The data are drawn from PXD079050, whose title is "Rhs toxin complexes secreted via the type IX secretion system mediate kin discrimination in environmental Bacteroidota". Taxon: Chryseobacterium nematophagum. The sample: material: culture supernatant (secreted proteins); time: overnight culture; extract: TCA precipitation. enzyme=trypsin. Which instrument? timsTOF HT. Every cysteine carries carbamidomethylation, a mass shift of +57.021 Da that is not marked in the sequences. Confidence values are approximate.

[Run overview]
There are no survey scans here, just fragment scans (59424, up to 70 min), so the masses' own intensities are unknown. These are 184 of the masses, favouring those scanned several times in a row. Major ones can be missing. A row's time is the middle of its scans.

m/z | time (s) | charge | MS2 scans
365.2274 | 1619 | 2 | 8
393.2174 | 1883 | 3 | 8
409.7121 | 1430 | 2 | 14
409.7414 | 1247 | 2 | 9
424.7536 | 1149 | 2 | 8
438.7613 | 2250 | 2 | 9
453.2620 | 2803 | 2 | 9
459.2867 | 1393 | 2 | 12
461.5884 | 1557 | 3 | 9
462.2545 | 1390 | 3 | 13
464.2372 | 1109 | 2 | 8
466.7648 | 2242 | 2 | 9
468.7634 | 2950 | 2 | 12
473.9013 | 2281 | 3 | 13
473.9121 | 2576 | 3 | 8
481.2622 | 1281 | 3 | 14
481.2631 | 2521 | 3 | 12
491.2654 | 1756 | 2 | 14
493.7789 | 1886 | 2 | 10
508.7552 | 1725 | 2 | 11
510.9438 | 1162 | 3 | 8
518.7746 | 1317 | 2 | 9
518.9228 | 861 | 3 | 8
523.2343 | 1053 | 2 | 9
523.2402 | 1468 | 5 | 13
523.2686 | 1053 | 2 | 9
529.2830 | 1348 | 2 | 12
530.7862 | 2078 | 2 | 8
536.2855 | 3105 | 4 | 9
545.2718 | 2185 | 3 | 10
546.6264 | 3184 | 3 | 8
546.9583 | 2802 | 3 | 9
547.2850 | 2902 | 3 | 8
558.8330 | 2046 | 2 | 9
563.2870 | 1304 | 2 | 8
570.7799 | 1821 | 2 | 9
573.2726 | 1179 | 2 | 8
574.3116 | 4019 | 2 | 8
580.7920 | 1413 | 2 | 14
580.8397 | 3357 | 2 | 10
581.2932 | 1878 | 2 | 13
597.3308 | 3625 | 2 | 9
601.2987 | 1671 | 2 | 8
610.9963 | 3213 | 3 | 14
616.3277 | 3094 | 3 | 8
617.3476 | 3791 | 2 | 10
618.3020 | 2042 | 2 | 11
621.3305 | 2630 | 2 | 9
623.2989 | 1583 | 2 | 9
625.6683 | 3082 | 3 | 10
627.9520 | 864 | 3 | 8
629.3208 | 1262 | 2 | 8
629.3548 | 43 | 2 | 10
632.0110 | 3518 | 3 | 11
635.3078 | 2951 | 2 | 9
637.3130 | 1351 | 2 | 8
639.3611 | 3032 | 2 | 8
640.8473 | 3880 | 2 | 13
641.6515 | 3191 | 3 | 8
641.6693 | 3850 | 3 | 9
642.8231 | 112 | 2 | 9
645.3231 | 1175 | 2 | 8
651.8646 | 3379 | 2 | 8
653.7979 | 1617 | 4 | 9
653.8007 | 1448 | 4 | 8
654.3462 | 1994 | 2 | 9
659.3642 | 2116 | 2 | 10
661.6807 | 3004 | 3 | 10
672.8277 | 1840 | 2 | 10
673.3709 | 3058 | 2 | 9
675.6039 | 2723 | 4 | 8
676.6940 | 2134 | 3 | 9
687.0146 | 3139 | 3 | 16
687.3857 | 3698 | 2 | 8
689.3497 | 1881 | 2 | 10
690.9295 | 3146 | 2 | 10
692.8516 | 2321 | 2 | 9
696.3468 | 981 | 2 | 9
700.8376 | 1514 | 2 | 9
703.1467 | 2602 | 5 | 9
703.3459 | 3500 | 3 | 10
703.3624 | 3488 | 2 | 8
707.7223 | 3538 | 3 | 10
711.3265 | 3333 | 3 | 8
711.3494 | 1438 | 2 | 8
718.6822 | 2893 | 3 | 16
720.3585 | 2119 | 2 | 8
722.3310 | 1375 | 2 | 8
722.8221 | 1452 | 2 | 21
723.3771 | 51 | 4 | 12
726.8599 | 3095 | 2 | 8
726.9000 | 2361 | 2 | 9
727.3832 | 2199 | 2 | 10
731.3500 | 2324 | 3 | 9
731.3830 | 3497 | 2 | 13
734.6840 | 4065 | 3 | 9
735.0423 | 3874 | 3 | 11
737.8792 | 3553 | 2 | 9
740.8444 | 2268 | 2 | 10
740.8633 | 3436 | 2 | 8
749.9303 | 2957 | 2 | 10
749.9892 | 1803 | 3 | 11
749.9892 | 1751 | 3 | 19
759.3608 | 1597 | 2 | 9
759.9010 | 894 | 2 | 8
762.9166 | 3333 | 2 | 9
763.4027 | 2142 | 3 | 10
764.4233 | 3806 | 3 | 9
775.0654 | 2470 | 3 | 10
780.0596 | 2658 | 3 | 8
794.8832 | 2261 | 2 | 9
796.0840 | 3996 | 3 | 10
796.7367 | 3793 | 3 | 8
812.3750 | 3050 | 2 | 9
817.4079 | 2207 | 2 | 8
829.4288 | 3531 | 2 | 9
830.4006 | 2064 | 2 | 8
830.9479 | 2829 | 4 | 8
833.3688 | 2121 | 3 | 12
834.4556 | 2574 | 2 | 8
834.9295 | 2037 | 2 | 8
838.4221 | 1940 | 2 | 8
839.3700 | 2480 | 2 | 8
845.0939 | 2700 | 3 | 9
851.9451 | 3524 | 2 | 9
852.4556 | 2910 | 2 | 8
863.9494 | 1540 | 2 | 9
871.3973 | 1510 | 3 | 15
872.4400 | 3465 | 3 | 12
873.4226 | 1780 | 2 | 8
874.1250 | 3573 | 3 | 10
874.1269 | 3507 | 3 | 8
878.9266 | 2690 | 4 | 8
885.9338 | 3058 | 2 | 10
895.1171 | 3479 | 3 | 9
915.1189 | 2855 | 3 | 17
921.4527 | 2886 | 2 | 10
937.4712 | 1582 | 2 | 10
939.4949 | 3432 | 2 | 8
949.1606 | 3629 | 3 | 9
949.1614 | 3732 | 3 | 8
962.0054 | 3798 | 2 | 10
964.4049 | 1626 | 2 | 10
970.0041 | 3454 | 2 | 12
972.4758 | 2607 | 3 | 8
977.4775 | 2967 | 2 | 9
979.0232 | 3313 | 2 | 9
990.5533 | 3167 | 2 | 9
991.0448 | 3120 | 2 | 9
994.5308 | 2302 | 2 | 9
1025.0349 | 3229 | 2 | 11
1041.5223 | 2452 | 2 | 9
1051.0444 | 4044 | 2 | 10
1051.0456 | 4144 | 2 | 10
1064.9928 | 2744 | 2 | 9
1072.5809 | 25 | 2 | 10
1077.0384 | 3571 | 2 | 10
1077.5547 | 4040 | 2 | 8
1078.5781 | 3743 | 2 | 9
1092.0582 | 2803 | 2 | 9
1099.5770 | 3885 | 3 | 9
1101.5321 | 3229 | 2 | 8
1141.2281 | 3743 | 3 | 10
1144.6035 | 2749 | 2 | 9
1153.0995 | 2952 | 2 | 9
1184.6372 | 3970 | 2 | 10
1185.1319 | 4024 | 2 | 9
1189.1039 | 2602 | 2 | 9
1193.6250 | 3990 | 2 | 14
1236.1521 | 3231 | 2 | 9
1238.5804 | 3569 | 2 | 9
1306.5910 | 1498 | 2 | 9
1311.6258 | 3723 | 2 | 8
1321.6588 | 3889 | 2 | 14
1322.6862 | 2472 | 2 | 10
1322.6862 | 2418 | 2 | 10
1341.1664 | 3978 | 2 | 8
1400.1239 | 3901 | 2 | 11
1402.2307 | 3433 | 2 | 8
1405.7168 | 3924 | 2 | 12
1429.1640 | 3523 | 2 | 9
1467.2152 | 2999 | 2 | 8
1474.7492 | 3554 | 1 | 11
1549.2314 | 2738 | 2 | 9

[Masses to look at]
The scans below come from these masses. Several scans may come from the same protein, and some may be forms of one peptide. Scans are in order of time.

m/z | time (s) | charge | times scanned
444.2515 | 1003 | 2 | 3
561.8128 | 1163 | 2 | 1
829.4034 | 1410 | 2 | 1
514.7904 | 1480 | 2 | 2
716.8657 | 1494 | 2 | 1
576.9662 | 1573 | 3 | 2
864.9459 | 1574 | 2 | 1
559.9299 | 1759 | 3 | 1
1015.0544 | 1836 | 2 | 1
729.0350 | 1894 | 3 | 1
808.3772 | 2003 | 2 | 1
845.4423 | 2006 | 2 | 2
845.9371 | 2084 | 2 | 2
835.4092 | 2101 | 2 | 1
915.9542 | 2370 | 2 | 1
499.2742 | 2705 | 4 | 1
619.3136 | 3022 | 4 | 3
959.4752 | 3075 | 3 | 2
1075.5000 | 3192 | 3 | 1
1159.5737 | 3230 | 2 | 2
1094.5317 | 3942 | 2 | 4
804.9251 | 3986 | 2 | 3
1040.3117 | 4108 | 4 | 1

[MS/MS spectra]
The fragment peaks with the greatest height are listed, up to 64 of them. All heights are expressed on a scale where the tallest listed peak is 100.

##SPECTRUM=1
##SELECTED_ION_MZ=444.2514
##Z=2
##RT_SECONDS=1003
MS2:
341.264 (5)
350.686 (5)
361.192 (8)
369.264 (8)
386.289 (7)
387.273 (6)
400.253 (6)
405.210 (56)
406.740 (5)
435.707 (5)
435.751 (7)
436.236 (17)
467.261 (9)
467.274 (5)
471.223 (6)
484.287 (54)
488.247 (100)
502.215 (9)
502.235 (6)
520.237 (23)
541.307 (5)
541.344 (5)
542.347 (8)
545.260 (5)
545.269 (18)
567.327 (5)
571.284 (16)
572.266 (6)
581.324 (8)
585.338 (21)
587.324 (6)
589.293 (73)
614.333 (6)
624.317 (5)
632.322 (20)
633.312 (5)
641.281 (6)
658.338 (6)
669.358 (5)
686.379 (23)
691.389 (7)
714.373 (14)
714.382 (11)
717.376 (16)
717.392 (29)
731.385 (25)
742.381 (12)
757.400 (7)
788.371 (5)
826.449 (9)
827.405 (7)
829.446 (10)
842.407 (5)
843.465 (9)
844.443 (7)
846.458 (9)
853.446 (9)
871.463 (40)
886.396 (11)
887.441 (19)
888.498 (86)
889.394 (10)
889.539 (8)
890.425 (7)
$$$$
Identified fragments: y4 at 488.247, y5 +T at 589.293, y6 +K at 717.392, b4 at 400.253, y4-17 at 471.223, y5-18 at 571.284, y5-17 at 572.266, y6-17^2+ at 350.686, y7-18^2+ at 406.740
Putative peptide: GLKTPSER, 0.90

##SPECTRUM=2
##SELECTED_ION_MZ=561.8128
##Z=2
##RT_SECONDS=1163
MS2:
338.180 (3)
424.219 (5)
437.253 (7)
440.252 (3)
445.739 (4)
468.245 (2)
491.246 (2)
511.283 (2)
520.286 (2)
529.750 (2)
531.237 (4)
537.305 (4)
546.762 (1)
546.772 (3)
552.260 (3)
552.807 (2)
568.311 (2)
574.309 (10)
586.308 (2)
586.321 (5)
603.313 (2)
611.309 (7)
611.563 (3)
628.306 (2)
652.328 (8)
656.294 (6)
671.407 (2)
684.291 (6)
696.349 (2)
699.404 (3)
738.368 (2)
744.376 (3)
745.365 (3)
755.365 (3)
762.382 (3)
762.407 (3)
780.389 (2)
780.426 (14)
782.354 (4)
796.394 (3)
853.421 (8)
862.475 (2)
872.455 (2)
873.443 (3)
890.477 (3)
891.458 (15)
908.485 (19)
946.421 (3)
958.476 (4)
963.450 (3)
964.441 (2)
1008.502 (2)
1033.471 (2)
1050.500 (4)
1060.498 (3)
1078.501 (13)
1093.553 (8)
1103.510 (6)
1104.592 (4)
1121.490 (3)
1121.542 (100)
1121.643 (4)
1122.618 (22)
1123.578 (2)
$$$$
Identified fragments: y3 +YNK at 424.219, y4 +I at 537.305, y5 +D at 652.328, y6 +K at 780.426, y7 +Q at 908.485, y8^2+ +I at 511.283, b5 at 586.321, b6 +I at 699.404, b7 +Y at 862.475, y6-18 at 762.407, y7-18 at 890.477, y7-17 at 891.458, y7-18^2+ at 445.739, b5-18 at 568.311, a6 at 671.407, precursor-18^2+ at 552.807, precursor at 1122.618
Putative peptide: TIQKDIYNK, 0.99

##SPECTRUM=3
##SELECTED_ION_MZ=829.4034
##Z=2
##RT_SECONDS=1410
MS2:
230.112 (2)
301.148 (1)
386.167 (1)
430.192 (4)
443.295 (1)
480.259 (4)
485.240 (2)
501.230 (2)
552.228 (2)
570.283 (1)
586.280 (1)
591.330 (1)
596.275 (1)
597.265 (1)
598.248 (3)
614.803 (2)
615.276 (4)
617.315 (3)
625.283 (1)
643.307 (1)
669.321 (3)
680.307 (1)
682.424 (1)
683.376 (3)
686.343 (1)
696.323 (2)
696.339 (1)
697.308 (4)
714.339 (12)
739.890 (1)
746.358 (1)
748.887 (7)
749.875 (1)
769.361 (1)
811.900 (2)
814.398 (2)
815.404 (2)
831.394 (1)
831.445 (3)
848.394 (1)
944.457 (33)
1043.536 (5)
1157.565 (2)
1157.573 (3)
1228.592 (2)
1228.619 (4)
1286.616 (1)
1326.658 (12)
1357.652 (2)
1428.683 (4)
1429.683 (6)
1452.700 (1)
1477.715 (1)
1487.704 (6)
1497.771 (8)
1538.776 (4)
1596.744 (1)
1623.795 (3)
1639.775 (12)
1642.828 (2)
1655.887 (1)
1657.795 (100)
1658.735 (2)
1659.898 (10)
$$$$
Identified fragments: y4 at 480.259, y5 +H at 617.315, y6 +E at 746.358, y8 +PT at 944.457, y9 +V at 1043.536, y10 +N at 1157.573, y11 +A at 1228.619, y11^2+ at 614.803, y12 +E at 1357.652, y13 +A at 1428.683, b2 +TQ at 230.112, b3 +A at 301.148, b4 +E at 430.192, b5 +A at 501.230, b6 +N at 615.276, b7 +V at 714.339, y10-18^2+ at 570.283, b6-18 at 597.265, b6-17 at 598.248, b7-18 at 696.339, b7-17 at 697.308, a7 at 686.343, precursor at 1657.795, int. AEAN at 386.167, y13 iso1 at 1429.683
Putative peptide: TQAEANVPTEHGTFR, 0.99

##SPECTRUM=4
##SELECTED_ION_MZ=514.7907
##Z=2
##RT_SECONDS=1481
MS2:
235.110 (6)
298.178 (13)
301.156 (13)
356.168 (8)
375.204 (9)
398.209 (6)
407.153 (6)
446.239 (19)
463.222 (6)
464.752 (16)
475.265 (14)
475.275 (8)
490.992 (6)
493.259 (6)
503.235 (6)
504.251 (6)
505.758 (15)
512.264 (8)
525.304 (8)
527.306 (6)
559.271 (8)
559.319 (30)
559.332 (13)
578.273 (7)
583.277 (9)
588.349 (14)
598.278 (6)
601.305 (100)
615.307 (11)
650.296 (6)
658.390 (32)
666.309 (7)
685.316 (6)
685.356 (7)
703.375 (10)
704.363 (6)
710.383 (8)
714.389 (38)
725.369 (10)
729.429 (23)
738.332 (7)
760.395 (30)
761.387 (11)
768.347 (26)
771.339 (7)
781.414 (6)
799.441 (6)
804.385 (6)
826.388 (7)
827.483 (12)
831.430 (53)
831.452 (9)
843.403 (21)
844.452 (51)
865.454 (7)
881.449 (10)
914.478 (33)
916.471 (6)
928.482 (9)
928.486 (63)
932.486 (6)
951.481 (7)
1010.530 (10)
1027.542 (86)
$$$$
Identified fragments: y3 +NNK at 375.204, y4 +A at 446.239, y5 +I at 559.319, y6 +V at 658.390, y7 +A at 729.429, y8 +D at 844.452, b9-17 at 865.454
Putative peptide: LADAVIANNK, 0.99

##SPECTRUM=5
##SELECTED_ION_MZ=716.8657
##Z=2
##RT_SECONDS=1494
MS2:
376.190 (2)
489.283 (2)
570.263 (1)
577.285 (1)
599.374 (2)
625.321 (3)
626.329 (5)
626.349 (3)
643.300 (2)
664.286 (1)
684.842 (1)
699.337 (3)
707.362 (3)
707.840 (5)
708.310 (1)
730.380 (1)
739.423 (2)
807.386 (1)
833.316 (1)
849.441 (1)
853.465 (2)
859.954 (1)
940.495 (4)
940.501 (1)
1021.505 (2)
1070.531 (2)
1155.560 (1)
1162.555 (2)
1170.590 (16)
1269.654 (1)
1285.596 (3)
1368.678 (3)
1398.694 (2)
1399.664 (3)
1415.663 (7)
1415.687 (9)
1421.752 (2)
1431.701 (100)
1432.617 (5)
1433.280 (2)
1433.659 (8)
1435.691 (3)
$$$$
Identified fragments: y3 +NSR at 376.190, y4 +L at 489.283, y5 +H at 626.329, y6 +I at 739.423, y7 +N at 853.465, y8 +S at 940.495, y10 +TE at 1170.590, y11 +V at 1269.654, b7 at 807.386, b10-18^2+ at 577.285
Putative peptide: YVTESNIHLNSR, 0.99

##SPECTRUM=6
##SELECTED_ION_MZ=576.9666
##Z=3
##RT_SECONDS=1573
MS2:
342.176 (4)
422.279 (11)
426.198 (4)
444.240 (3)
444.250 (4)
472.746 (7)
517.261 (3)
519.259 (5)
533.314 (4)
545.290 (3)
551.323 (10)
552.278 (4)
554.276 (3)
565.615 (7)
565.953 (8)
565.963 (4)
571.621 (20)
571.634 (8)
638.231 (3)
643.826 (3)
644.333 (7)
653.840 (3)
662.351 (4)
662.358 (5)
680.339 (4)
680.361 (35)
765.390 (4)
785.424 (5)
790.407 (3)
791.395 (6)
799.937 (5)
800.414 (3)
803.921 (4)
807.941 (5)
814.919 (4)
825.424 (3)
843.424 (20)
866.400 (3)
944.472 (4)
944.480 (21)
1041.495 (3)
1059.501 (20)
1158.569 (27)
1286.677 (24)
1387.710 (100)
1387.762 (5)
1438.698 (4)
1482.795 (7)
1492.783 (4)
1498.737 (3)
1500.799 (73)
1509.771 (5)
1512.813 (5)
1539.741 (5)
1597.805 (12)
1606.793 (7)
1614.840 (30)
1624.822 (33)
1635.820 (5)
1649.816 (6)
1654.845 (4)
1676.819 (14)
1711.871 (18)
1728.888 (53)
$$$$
Identified fragments: y3 +FKK at 422.279, y4 +E at 551.323, y5 +E at 680.361, y6 +Y at 843.424, y7 +T at 944.472, y7^2+ at 472.746, y8 +D at 1059.501, y9 +V at 1158.569, y10 +K at 1286.677, y10^2+ at 643.826, y11 +T at 1387.710, y12 +I at 1500.799, y13 +N at 1614.840, b3 +NNI at 342.176, b7 at 785.424, y4-18 at 533.314, y5-18 at 662.351, y6-18 at 825.424, y8-18 at 1041.495, y12-18 at 1482.795, y13-17 at 1597.805, b4-17 at 426.198, precursor at 1728.888
Putative peptide: NNITKVDTYEEFKK, 0.99

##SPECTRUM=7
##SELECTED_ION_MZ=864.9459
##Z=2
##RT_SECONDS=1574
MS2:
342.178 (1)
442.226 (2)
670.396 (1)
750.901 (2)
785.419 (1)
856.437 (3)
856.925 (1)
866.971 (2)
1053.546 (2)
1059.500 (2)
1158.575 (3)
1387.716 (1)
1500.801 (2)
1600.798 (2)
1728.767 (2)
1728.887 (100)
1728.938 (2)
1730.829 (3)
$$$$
Same neutral mass as scan 6, in a different charge state and at about the same time. Shared peaks include scan 6's b3, b7, y8, y9, y11 and y12.
Identified fragments: y8 at 1059.500, y9 +V at 1158.575, y11 +TK at 1387.716, y12 +I at 1500.801, y12^2+ at 750.901, b3 +NNI at 342.178, b6 +TKV at 670.396, b7 +D at 785.419, precursor-17^2+ at 856.437, precursor at 1728.887
Putative peptide: NNITKVDTYEEFKK, 0.90

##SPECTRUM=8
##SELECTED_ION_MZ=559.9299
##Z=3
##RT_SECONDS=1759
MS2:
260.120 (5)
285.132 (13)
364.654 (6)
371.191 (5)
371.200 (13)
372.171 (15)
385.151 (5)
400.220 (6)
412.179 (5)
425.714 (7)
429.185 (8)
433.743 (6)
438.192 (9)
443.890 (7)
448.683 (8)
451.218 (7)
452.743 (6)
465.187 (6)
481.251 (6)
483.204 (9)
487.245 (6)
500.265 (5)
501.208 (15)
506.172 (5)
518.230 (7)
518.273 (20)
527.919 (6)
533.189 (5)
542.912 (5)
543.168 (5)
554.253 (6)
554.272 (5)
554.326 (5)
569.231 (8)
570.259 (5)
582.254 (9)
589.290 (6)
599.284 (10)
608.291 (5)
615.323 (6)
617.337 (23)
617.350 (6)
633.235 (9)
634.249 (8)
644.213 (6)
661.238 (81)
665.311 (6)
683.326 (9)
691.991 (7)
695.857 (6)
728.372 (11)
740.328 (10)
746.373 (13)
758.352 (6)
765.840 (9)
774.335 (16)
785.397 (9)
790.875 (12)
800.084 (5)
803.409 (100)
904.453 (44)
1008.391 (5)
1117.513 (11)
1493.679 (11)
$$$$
Identified fragments: y3 +HSK at 371.200, y4 +F at 518.273, y5 +V at 617.337, y6 +E at 746.373, y7 +G at 803.409, y8 +T at 904.453, y10^2+ +CI at 589.290, y13^2+ +HSE at 765.840, b2 +FH at 285.132, b3 +S at 372.171, b4 +E at 501.208, b5 +C at 661.238, b6 +I at 774.335, b7^2+ +T at 438.192, y4-18 at 500.265, y6-18 at 728.372, y7-18 at 785.397, b4-18 at 483.204, b7-18^2+ at 429.185, precursor-17^3+ at 554.253
Putative peptide: FHSECITGEVFHSK, 0.99

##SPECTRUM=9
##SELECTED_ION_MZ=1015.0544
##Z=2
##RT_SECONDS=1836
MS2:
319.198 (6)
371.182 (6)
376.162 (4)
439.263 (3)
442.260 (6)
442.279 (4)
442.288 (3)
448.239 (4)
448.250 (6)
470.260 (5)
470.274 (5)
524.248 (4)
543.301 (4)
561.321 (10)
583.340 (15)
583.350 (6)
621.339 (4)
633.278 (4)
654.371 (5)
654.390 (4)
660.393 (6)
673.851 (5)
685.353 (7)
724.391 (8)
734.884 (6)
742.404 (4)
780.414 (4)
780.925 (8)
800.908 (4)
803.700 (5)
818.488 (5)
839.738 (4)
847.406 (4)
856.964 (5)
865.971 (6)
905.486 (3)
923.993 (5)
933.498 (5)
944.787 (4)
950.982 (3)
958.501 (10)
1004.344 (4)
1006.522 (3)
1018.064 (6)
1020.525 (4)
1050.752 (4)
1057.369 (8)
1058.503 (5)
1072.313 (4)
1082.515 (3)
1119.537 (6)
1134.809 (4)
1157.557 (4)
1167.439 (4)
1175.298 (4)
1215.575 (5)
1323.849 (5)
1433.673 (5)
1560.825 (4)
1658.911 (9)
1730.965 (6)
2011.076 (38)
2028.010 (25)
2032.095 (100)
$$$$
Identified fragments: y3 +TAK at 319.198, y4 +E at 448.239, y5 +I at 561.321, y6 +V at 660.393, y9 +SSA at 905.486, y15^2+ at 780.414, y16 +V at 1658.911, y19^2+ +ADA at 958.501, b5 at 470.260, b6 +I at 583.350, b7 +A at 654.390, b14^2+ at 685.353, b15^2+ +V at 734.884, y17-17^2+ at 856.964, b19-17^2+ at 933.498, precursor-17^2+ at 1006.522
Putative peptide: LADAVIANNKNSSAVIETAK, 0.99

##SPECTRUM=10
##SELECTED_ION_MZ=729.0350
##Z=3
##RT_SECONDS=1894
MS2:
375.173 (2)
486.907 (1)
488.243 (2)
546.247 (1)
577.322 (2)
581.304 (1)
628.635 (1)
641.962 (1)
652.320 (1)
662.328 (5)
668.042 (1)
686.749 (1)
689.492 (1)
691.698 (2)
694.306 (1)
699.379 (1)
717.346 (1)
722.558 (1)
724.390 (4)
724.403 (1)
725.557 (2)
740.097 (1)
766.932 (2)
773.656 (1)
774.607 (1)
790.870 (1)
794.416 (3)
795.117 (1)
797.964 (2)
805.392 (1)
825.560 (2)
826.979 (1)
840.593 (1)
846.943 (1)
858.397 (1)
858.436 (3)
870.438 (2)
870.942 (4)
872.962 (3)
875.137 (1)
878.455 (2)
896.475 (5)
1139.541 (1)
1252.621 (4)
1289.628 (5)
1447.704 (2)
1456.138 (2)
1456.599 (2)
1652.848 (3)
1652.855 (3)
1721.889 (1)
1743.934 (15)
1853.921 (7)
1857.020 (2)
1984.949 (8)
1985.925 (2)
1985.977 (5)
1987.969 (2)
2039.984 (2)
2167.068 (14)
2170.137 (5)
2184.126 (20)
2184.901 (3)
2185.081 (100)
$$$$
Identified fragments: y5 at 577.322, y6 +F at 724.390, y8 +TA at 896.475, y15 at 1652.848, y16^2+ +S at 870.438, y17 +N at 1853.921, y18 +M at 1984.949, y18^3+ at 662.328, b12 at 1289.628, y8-18 at 878.455, y16-18 at 1721.889, precursor at 2185.081, y16^2+ iso1 at 870.942
Putative peptide: SLMNSGKDKEAQTAFTSLEK, 0.90

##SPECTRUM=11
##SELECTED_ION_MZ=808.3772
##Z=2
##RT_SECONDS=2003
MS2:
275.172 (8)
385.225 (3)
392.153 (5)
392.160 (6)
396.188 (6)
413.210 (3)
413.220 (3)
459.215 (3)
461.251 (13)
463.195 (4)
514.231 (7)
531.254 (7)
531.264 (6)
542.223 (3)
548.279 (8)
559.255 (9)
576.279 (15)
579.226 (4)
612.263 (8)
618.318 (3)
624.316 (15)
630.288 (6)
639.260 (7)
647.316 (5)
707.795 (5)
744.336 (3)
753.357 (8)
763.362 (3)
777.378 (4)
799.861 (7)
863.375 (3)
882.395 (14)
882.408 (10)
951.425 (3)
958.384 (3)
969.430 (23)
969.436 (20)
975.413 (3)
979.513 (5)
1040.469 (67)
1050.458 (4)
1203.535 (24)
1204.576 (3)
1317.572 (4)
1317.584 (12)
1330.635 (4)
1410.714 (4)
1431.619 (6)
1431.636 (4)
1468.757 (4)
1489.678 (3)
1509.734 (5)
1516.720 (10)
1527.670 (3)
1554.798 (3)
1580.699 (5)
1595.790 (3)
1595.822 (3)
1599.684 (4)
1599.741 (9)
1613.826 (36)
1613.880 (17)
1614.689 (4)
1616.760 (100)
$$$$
Identified fragments: y3 +GAK at 275.172, y4 +W at 461.251, y5 +Y at 624.316, y6 +E at 753.357, y7 +E at 882.395, y8 +S at 969.430, y9 +A at 1040.469, y10 +Y at 1203.535, y11 +N at 1317.572, y12 +N at 1431.619, b4 at 413.210, b5 +Y at 576.279, b6 +A at 647.316, y8-18 at 951.425, y12-17^2+ at 707.795, b4-17 at 396.188, b5-17 at 559.255, b6-17 at 630.288, b9-17 at 975.413, a5 at 548.279, precursor-17^2+ at 799.861, int. ANNY at 463.195
Putative peptide: LANNYASEEYWGAK, 0.99

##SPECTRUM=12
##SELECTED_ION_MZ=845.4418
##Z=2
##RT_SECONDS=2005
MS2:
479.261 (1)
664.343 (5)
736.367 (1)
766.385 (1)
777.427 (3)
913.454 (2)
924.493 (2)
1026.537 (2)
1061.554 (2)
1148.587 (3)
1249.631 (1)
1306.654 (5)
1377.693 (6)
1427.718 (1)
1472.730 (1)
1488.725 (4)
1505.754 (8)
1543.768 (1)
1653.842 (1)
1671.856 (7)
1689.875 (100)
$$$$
Identified fragments: y4 at 479.261, y6 +GQ at 664.343, y7 +L at 777.427, y8 +F at 924.493, y9 +H at 1061.554, y10 +S at 1148.587, y11 +T at 1249.631, y12 +G at 1306.654, y13 +A at 1377.693, y14 +Q at 1505.754, b8 at 766.385, b9 +F at 913.454, b10 +L at 1026.537, b14 at 1472.730, b15 +A at 1543.768, y14-17 at 1488.725, precursor at 1689.875
Putative peptide: ALQAGTSHFLGQNFAK, 0.99

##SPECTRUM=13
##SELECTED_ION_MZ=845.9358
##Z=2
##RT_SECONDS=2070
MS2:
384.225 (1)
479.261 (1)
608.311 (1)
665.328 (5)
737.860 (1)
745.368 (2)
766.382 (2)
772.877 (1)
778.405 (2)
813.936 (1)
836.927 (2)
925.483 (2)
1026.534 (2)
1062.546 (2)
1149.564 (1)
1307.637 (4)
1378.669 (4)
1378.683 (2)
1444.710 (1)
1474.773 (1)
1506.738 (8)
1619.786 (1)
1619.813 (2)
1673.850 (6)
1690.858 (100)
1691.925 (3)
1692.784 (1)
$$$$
Compared with scan 12, this peptide measures about 0.99 Da heavier. Recurring here: scan 12's b8, b10 and y4. Moved by the same mass: that scan's y6 to 665.328, y7 to 778.405, y8 to 925.483, y9 to 1062.546, y10 to 1149.564.
Identified fragments: y4 at 479.261, y5 +Q[Deamidated] at 608.311, y6 +G at 665.328, y7 +L at 778.405, y8 +F at 925.483, y9 +H at 1062.546, y10 +S at 1149.564, y12 +GT at 1307.637, y13 +A at 1378.669, y14 +Q at 1506.738, y15 +L at 1619.813, b4 at 384.225, b8 at 766.382, b10 +FL at 1026.534, b15^2+ at 772.877, y14-17^2+ at 745.368, precursor-18^2+ at 836.927, precursor at 1690.858
Putative peptide: ALQAGTSHFLGQ[Deamidated]NFAK, 0.95

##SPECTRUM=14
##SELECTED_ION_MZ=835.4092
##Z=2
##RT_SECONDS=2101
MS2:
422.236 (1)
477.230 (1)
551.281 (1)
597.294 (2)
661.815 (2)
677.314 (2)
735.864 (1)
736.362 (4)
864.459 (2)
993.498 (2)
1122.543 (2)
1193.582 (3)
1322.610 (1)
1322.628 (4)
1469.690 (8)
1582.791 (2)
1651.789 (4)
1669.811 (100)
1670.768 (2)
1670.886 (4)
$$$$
Identified fragments: y4 at 422.236, y5 +E at 551.281, y7 +NA at 736.362, y8 +K at 864.459, y9 +E at 993.498, y10 +E at 1122.543, y11 +A at 1193.582, y11^2+ at 597.294, y12 +E at 1322.628, y12^2+ at 661.815, y13 +F at 1469.690, y14 +L at 1582.791, b4 at 477.230, b6 +AE at 677.314, precursor at 1669.811
Putative peptide: SLFEAEEKNAEGFAK, 0.99

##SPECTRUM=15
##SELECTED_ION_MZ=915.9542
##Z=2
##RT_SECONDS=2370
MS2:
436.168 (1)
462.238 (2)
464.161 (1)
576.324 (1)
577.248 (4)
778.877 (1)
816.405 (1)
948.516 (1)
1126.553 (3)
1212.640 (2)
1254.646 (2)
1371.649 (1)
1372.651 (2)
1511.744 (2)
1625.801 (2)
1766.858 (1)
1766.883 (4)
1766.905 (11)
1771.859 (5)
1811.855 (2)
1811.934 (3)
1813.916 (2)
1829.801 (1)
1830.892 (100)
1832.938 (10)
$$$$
Identified fragments: y3 +WEK at 462.238, y9 at 1126.553, y10 +K at 1254.646, b4 at 464.161, b5 +I at 577.248, a4 at 436.168, precursor at 1830.892
Putative peptide: GCM[Oxidation]VIKPYGYAIWEK, 0.90

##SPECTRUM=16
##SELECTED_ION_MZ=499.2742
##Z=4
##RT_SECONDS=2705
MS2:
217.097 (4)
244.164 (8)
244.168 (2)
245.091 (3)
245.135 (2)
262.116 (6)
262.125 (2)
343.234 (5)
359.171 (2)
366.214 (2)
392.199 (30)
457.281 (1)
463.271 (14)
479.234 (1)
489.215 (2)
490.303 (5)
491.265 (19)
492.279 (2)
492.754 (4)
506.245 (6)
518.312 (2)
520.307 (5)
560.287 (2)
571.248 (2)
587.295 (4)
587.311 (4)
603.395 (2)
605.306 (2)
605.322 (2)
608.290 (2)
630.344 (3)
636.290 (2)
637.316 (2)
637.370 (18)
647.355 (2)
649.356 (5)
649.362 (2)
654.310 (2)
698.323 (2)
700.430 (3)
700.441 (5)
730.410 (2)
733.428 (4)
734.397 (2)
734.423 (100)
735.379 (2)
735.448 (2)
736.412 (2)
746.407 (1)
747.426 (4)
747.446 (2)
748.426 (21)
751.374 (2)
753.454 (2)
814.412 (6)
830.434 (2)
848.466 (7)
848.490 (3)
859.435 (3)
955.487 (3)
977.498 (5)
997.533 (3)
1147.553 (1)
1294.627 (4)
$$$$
Identified fragments: y2 +PK at 244.164, y3 +V at 343.234, y4 +F at 490.303, y5 +L at 603.395, y6 +P at 700.441, b9^2+ at 492.754, b10 +Y at 1147.553, b11 +F at 1294.627, precursor^2+ at 997.533
Putative peptide: FKETGHVNAYFPLFVPK, 0.90

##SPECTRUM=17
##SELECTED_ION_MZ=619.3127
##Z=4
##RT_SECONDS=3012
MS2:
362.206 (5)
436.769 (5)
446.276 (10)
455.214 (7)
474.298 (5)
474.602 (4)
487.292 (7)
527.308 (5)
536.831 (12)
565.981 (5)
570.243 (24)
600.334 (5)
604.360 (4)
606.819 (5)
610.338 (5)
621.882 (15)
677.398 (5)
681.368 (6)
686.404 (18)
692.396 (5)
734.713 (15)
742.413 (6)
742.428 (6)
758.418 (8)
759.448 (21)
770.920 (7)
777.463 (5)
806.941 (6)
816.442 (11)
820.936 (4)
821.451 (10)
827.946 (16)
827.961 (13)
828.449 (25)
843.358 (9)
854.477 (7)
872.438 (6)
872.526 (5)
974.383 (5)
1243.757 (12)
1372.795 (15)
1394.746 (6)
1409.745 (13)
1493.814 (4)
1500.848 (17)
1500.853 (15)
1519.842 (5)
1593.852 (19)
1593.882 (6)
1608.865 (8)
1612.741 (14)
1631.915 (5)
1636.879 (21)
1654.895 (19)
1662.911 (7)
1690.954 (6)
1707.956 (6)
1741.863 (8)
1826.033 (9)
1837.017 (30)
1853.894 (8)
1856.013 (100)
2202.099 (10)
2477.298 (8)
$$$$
Identified fragments: y4 at 487.292, y7 +SGK at 759.448, y8 +I at 872.526, y8^2+ at 436.769, y10^2+ +SL at 536.831, y12^2+ +GI at 621.882, y13^2+ +E at 686.404, y14 +E at 1500.848, y15^2+ +M at 816.442, b7 at 843.358, b8 +M at 974.383, y7-17 at 742.413, y13-18^2+ at 677.398
Putative peptide: CIPLDEDMEEGISLISGKPSKR, 0.90

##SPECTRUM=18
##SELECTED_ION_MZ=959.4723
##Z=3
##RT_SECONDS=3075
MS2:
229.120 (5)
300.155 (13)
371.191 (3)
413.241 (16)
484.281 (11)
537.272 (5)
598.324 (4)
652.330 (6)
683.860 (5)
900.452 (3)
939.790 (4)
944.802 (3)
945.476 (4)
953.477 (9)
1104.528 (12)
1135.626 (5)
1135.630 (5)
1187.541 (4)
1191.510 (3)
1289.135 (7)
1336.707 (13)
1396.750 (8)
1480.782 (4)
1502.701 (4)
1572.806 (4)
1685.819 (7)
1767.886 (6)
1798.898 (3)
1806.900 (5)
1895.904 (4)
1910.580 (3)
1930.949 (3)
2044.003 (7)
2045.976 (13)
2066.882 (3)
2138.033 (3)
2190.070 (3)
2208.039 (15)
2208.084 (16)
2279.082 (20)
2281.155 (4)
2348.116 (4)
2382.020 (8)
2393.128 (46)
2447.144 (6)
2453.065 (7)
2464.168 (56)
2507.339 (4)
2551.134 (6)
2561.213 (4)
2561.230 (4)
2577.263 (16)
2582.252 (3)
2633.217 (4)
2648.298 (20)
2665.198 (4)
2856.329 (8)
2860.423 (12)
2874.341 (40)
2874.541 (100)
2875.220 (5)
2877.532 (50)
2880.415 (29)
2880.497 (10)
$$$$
Identified fragments: no ion series assigned
Putative peptide: unassigned

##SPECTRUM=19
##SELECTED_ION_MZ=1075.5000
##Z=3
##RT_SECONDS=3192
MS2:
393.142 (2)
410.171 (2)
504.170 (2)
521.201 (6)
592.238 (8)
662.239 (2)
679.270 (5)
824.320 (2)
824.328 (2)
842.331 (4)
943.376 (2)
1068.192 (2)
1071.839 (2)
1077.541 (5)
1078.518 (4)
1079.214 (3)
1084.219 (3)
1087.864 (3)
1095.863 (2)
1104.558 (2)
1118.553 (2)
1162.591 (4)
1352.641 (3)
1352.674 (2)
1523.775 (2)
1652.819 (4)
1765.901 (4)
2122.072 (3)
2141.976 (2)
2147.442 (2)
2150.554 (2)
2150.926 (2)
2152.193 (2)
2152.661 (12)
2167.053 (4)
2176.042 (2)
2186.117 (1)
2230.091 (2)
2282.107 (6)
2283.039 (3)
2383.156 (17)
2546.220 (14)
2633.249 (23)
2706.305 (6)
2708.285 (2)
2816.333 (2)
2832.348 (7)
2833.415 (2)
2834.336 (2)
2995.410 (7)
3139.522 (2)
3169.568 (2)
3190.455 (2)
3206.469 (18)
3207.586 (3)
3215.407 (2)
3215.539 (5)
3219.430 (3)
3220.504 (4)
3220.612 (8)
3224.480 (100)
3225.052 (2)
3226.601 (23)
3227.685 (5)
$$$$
Identified fragments: y13 at 1523.775, y14 +E at 1652.819, y15 +I at 1765.901, y18 +DQI at 2122.072, y19 +C at 2282.107, y20 +T at 2383.156, y21 +Y at 2546.220, y22 +S at 2633.249, y23^2+ +A at 1352.641, y24 +Q at 2832.348, y25 +Y at 2995.410, b3 +DNY at 393.142, b4 +Q at 521.201, b5 +A at 592.238, b6 +S at 679.270, b7 +Y at 842.331, b8 +T at 943.376, b4-17 at 504.170, b6-17 at 662.239, b7-18 at 824.320, precursor at 3224.480
Putative peptide: DNYQASYTCDQIIENYKDFPEIVAEAK, 0.90

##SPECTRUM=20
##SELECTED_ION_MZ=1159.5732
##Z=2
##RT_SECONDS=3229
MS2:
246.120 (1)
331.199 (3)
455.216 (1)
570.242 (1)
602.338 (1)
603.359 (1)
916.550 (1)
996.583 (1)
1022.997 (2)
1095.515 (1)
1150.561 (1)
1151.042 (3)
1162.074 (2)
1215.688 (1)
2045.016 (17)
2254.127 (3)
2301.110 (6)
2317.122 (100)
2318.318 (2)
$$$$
Identified fragments: y3 +PSK at 331.199, y9 at 916.550, y12 +EGI at 1215.688, y19 at 2045.016, precursor-18^2+ at 1150.561
Putative peptide: CIPLDEDMEEGISLISGKPSK, 0.60; another sequence or form, 0.40

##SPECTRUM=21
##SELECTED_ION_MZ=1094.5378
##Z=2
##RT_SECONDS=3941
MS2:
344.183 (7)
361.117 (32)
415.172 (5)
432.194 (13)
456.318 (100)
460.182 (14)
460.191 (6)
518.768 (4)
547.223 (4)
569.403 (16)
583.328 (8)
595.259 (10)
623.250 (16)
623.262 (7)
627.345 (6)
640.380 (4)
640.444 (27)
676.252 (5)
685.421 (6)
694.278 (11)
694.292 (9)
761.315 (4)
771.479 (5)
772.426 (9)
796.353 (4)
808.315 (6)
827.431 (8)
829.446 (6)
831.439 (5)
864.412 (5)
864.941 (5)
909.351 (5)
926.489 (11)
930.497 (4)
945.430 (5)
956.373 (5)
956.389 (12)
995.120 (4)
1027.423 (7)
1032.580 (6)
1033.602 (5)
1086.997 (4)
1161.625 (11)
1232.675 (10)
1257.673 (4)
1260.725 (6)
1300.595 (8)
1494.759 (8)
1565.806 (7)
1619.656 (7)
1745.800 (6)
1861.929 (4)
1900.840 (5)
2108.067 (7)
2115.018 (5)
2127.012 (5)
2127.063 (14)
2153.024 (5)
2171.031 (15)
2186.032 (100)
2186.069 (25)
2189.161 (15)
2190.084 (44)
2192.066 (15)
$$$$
Identified fragments: y4 at 456.318, y5 +I at 569.403, y6 +A at 640.444, y7 +M at 771.479, y9 +NF at 1032.580, y10 +E at 1161.625, y11 +A at 1232.675, y13 +DF at 1494.759, y14 +A at 1565.806, y15^2+ +Y at 864.941, b3 +MND at 361.117, b4 +V at 460.182, b5 +Y at 623.250, b6 +A at 694.292, b8 +DF at 956.389, b9 +A at 1027.423, b14 at 1619.656, a4 at 432.194, a5 at 595.259
Putative peptide: MNDVYADFAENFMAIPVIK, 0.99

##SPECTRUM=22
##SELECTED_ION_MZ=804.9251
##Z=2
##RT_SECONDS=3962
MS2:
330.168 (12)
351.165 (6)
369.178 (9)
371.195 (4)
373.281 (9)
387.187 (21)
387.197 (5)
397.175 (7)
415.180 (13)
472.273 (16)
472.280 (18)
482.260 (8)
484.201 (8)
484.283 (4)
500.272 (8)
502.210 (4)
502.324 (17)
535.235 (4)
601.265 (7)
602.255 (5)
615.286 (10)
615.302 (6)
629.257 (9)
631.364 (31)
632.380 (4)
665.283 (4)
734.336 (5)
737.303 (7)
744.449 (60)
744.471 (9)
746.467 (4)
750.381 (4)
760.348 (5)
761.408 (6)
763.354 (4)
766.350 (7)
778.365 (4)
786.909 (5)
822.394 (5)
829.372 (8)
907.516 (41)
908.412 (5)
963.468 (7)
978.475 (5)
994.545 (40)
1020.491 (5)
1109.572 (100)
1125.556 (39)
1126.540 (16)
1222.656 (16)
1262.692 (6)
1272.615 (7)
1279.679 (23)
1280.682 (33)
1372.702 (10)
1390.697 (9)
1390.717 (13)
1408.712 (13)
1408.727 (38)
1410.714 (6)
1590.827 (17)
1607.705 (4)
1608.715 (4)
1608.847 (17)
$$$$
Identified fragments: y3 +LLK at 373.281, y4 +E at 502.324, y5 +E at 631.364, y6 +I at 744.449, y7 +Y at 907.516, y8 +S at 994.545, y9 +D at 1109.572, y10 +L at 1222.656, y11 +G at 1279.679, y12 +E at 1408.727, y13^2+ +I at 761.408, b3 +SIE at 330.168, b4 +G at 387.187, b5 +L at 500.272, b6 +D at 615.302, b9 +SYI at 978.475, y12-18 at 1390.717, b4-18 at 369.178, b5-18 at 482.260, a5 at 472.280, precursor at 1608.847, int. EGLD at 415.180, y11 iso1 at 1280.682
Putative peptide: SIEGLDSYIEELLK, 0.99

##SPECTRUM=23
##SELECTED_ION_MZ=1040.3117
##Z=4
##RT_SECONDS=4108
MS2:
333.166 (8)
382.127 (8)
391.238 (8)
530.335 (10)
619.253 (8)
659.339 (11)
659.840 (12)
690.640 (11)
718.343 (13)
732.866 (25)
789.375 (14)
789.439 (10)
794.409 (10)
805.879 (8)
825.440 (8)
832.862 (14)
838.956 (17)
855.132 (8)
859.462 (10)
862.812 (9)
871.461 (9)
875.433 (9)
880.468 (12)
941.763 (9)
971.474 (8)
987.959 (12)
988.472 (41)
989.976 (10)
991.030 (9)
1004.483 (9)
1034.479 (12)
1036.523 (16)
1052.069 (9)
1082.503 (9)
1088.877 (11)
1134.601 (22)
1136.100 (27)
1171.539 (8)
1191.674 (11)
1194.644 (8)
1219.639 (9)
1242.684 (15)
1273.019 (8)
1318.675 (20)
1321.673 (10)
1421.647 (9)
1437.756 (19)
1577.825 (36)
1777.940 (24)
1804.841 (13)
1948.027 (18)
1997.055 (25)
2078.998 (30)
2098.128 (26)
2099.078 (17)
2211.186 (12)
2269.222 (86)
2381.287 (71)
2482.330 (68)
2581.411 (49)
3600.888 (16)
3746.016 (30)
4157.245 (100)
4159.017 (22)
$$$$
Identified fragments: y17 at 1997.055, y18 +T at 2098.128, y19 +I at 2211.186, y20^2+ +G at 1134.601, y21 +L at 2381.287, y22 +T at 2482.330, y23 +V at 2581.411, y33 at 3746.016, y34^3+ +A at 1273.019, b8 at 859.462, b12^2+ at 659.339, b13^2+ +F at 732.866, b14 +L at 1577.825, b15^2+ +V at 838.956, b16 +T at 1777.940, b18 +LG at 1948.027, b16-18^2+ at 880.468, b12^2+ iso1 at 659.840
Putative peptide: VEIAFDLASKNEFLVTLGITPTRPDIGYGYIQFVDKK, 0.90

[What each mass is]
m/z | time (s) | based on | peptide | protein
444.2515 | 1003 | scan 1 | GLKTPSER | proS
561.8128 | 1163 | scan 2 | TIQKDIYNK | proS
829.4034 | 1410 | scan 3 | TQAEANVPTEHGTFR | ribA
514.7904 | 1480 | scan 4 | LADAVIANNK | bamD
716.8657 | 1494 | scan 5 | YVTESNIHLNSR | ribA
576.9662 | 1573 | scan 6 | NNITKVDTYEEFKK | proS
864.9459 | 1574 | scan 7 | NNITKVDTYEEFKK | proS
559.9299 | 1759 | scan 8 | FHSECITGEVFHSK | ribA
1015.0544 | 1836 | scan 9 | LADAVIANNKNSSAVIETAK | bamD
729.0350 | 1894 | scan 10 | SLMNSGKDKEAQTAFTSLEK | bamD
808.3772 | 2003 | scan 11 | LANNYASEEYWGAK | bamD
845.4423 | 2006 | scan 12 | ALQAGTSHFLGQNFAK | proS
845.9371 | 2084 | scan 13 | ALQAGTSHFLGQ[Deamidated]NFAK | proS
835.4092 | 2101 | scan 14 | SLFEAEEKNAEGFAK | proS
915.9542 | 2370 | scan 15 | GCM[Oxidation]VIKPYGYAIWEK | proS
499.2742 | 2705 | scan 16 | FKETGHVNAYFPLFVPK | proS
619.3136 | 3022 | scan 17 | CIPLDEDMEEGISLISGKPSKR | proS
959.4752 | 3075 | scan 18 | no label | -
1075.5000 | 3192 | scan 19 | DNYQASYTCDQIIENYKDFPEIVAEAK | bamD
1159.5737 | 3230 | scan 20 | CIPLDEDMEEGISLISGKPSK (uncertain) | proS, if the peptide is right
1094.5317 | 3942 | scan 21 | MNDVYADFAENFMAIPVIK | proS
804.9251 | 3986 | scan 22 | SIEGLDSYIEELLK | proS
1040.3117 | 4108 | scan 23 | VEIAFDLASKNEFLVTLGITPTRPDIGYGYIQFVDKK | mannose-1-phosphate guanylyltransferase (A0A3M7TJI2)

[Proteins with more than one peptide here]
- Scans 1, 2, 6, 7, 12, 13, 14, 15, 16, 17, 21 and 22: 10 peptides of Proline--tRNA ligase (proS, A0A3M7TMM7). These scans cover residues 32-46, 55-86, 190-216, 235-250, 387-409, 416-429 and 462-483 of its 491 residues. Scan 20 may belong here too.
- Scans 3, 5 and 8: 3 peptides of GTP cyclohydrolase-2 (ribA, A0A3M7TB54). These scans cover residues 4-18, 50-63 and 156-167 of its 198 residues.
- Scans 4, 9, 10, 11 and 19: 5 peptides of Outer membrane protein assembly factor BamD (bamD, A0A3M7L8W8). These scans cover residues 848-867, 873-892, 926-939 and 953-979 of its 987 residues.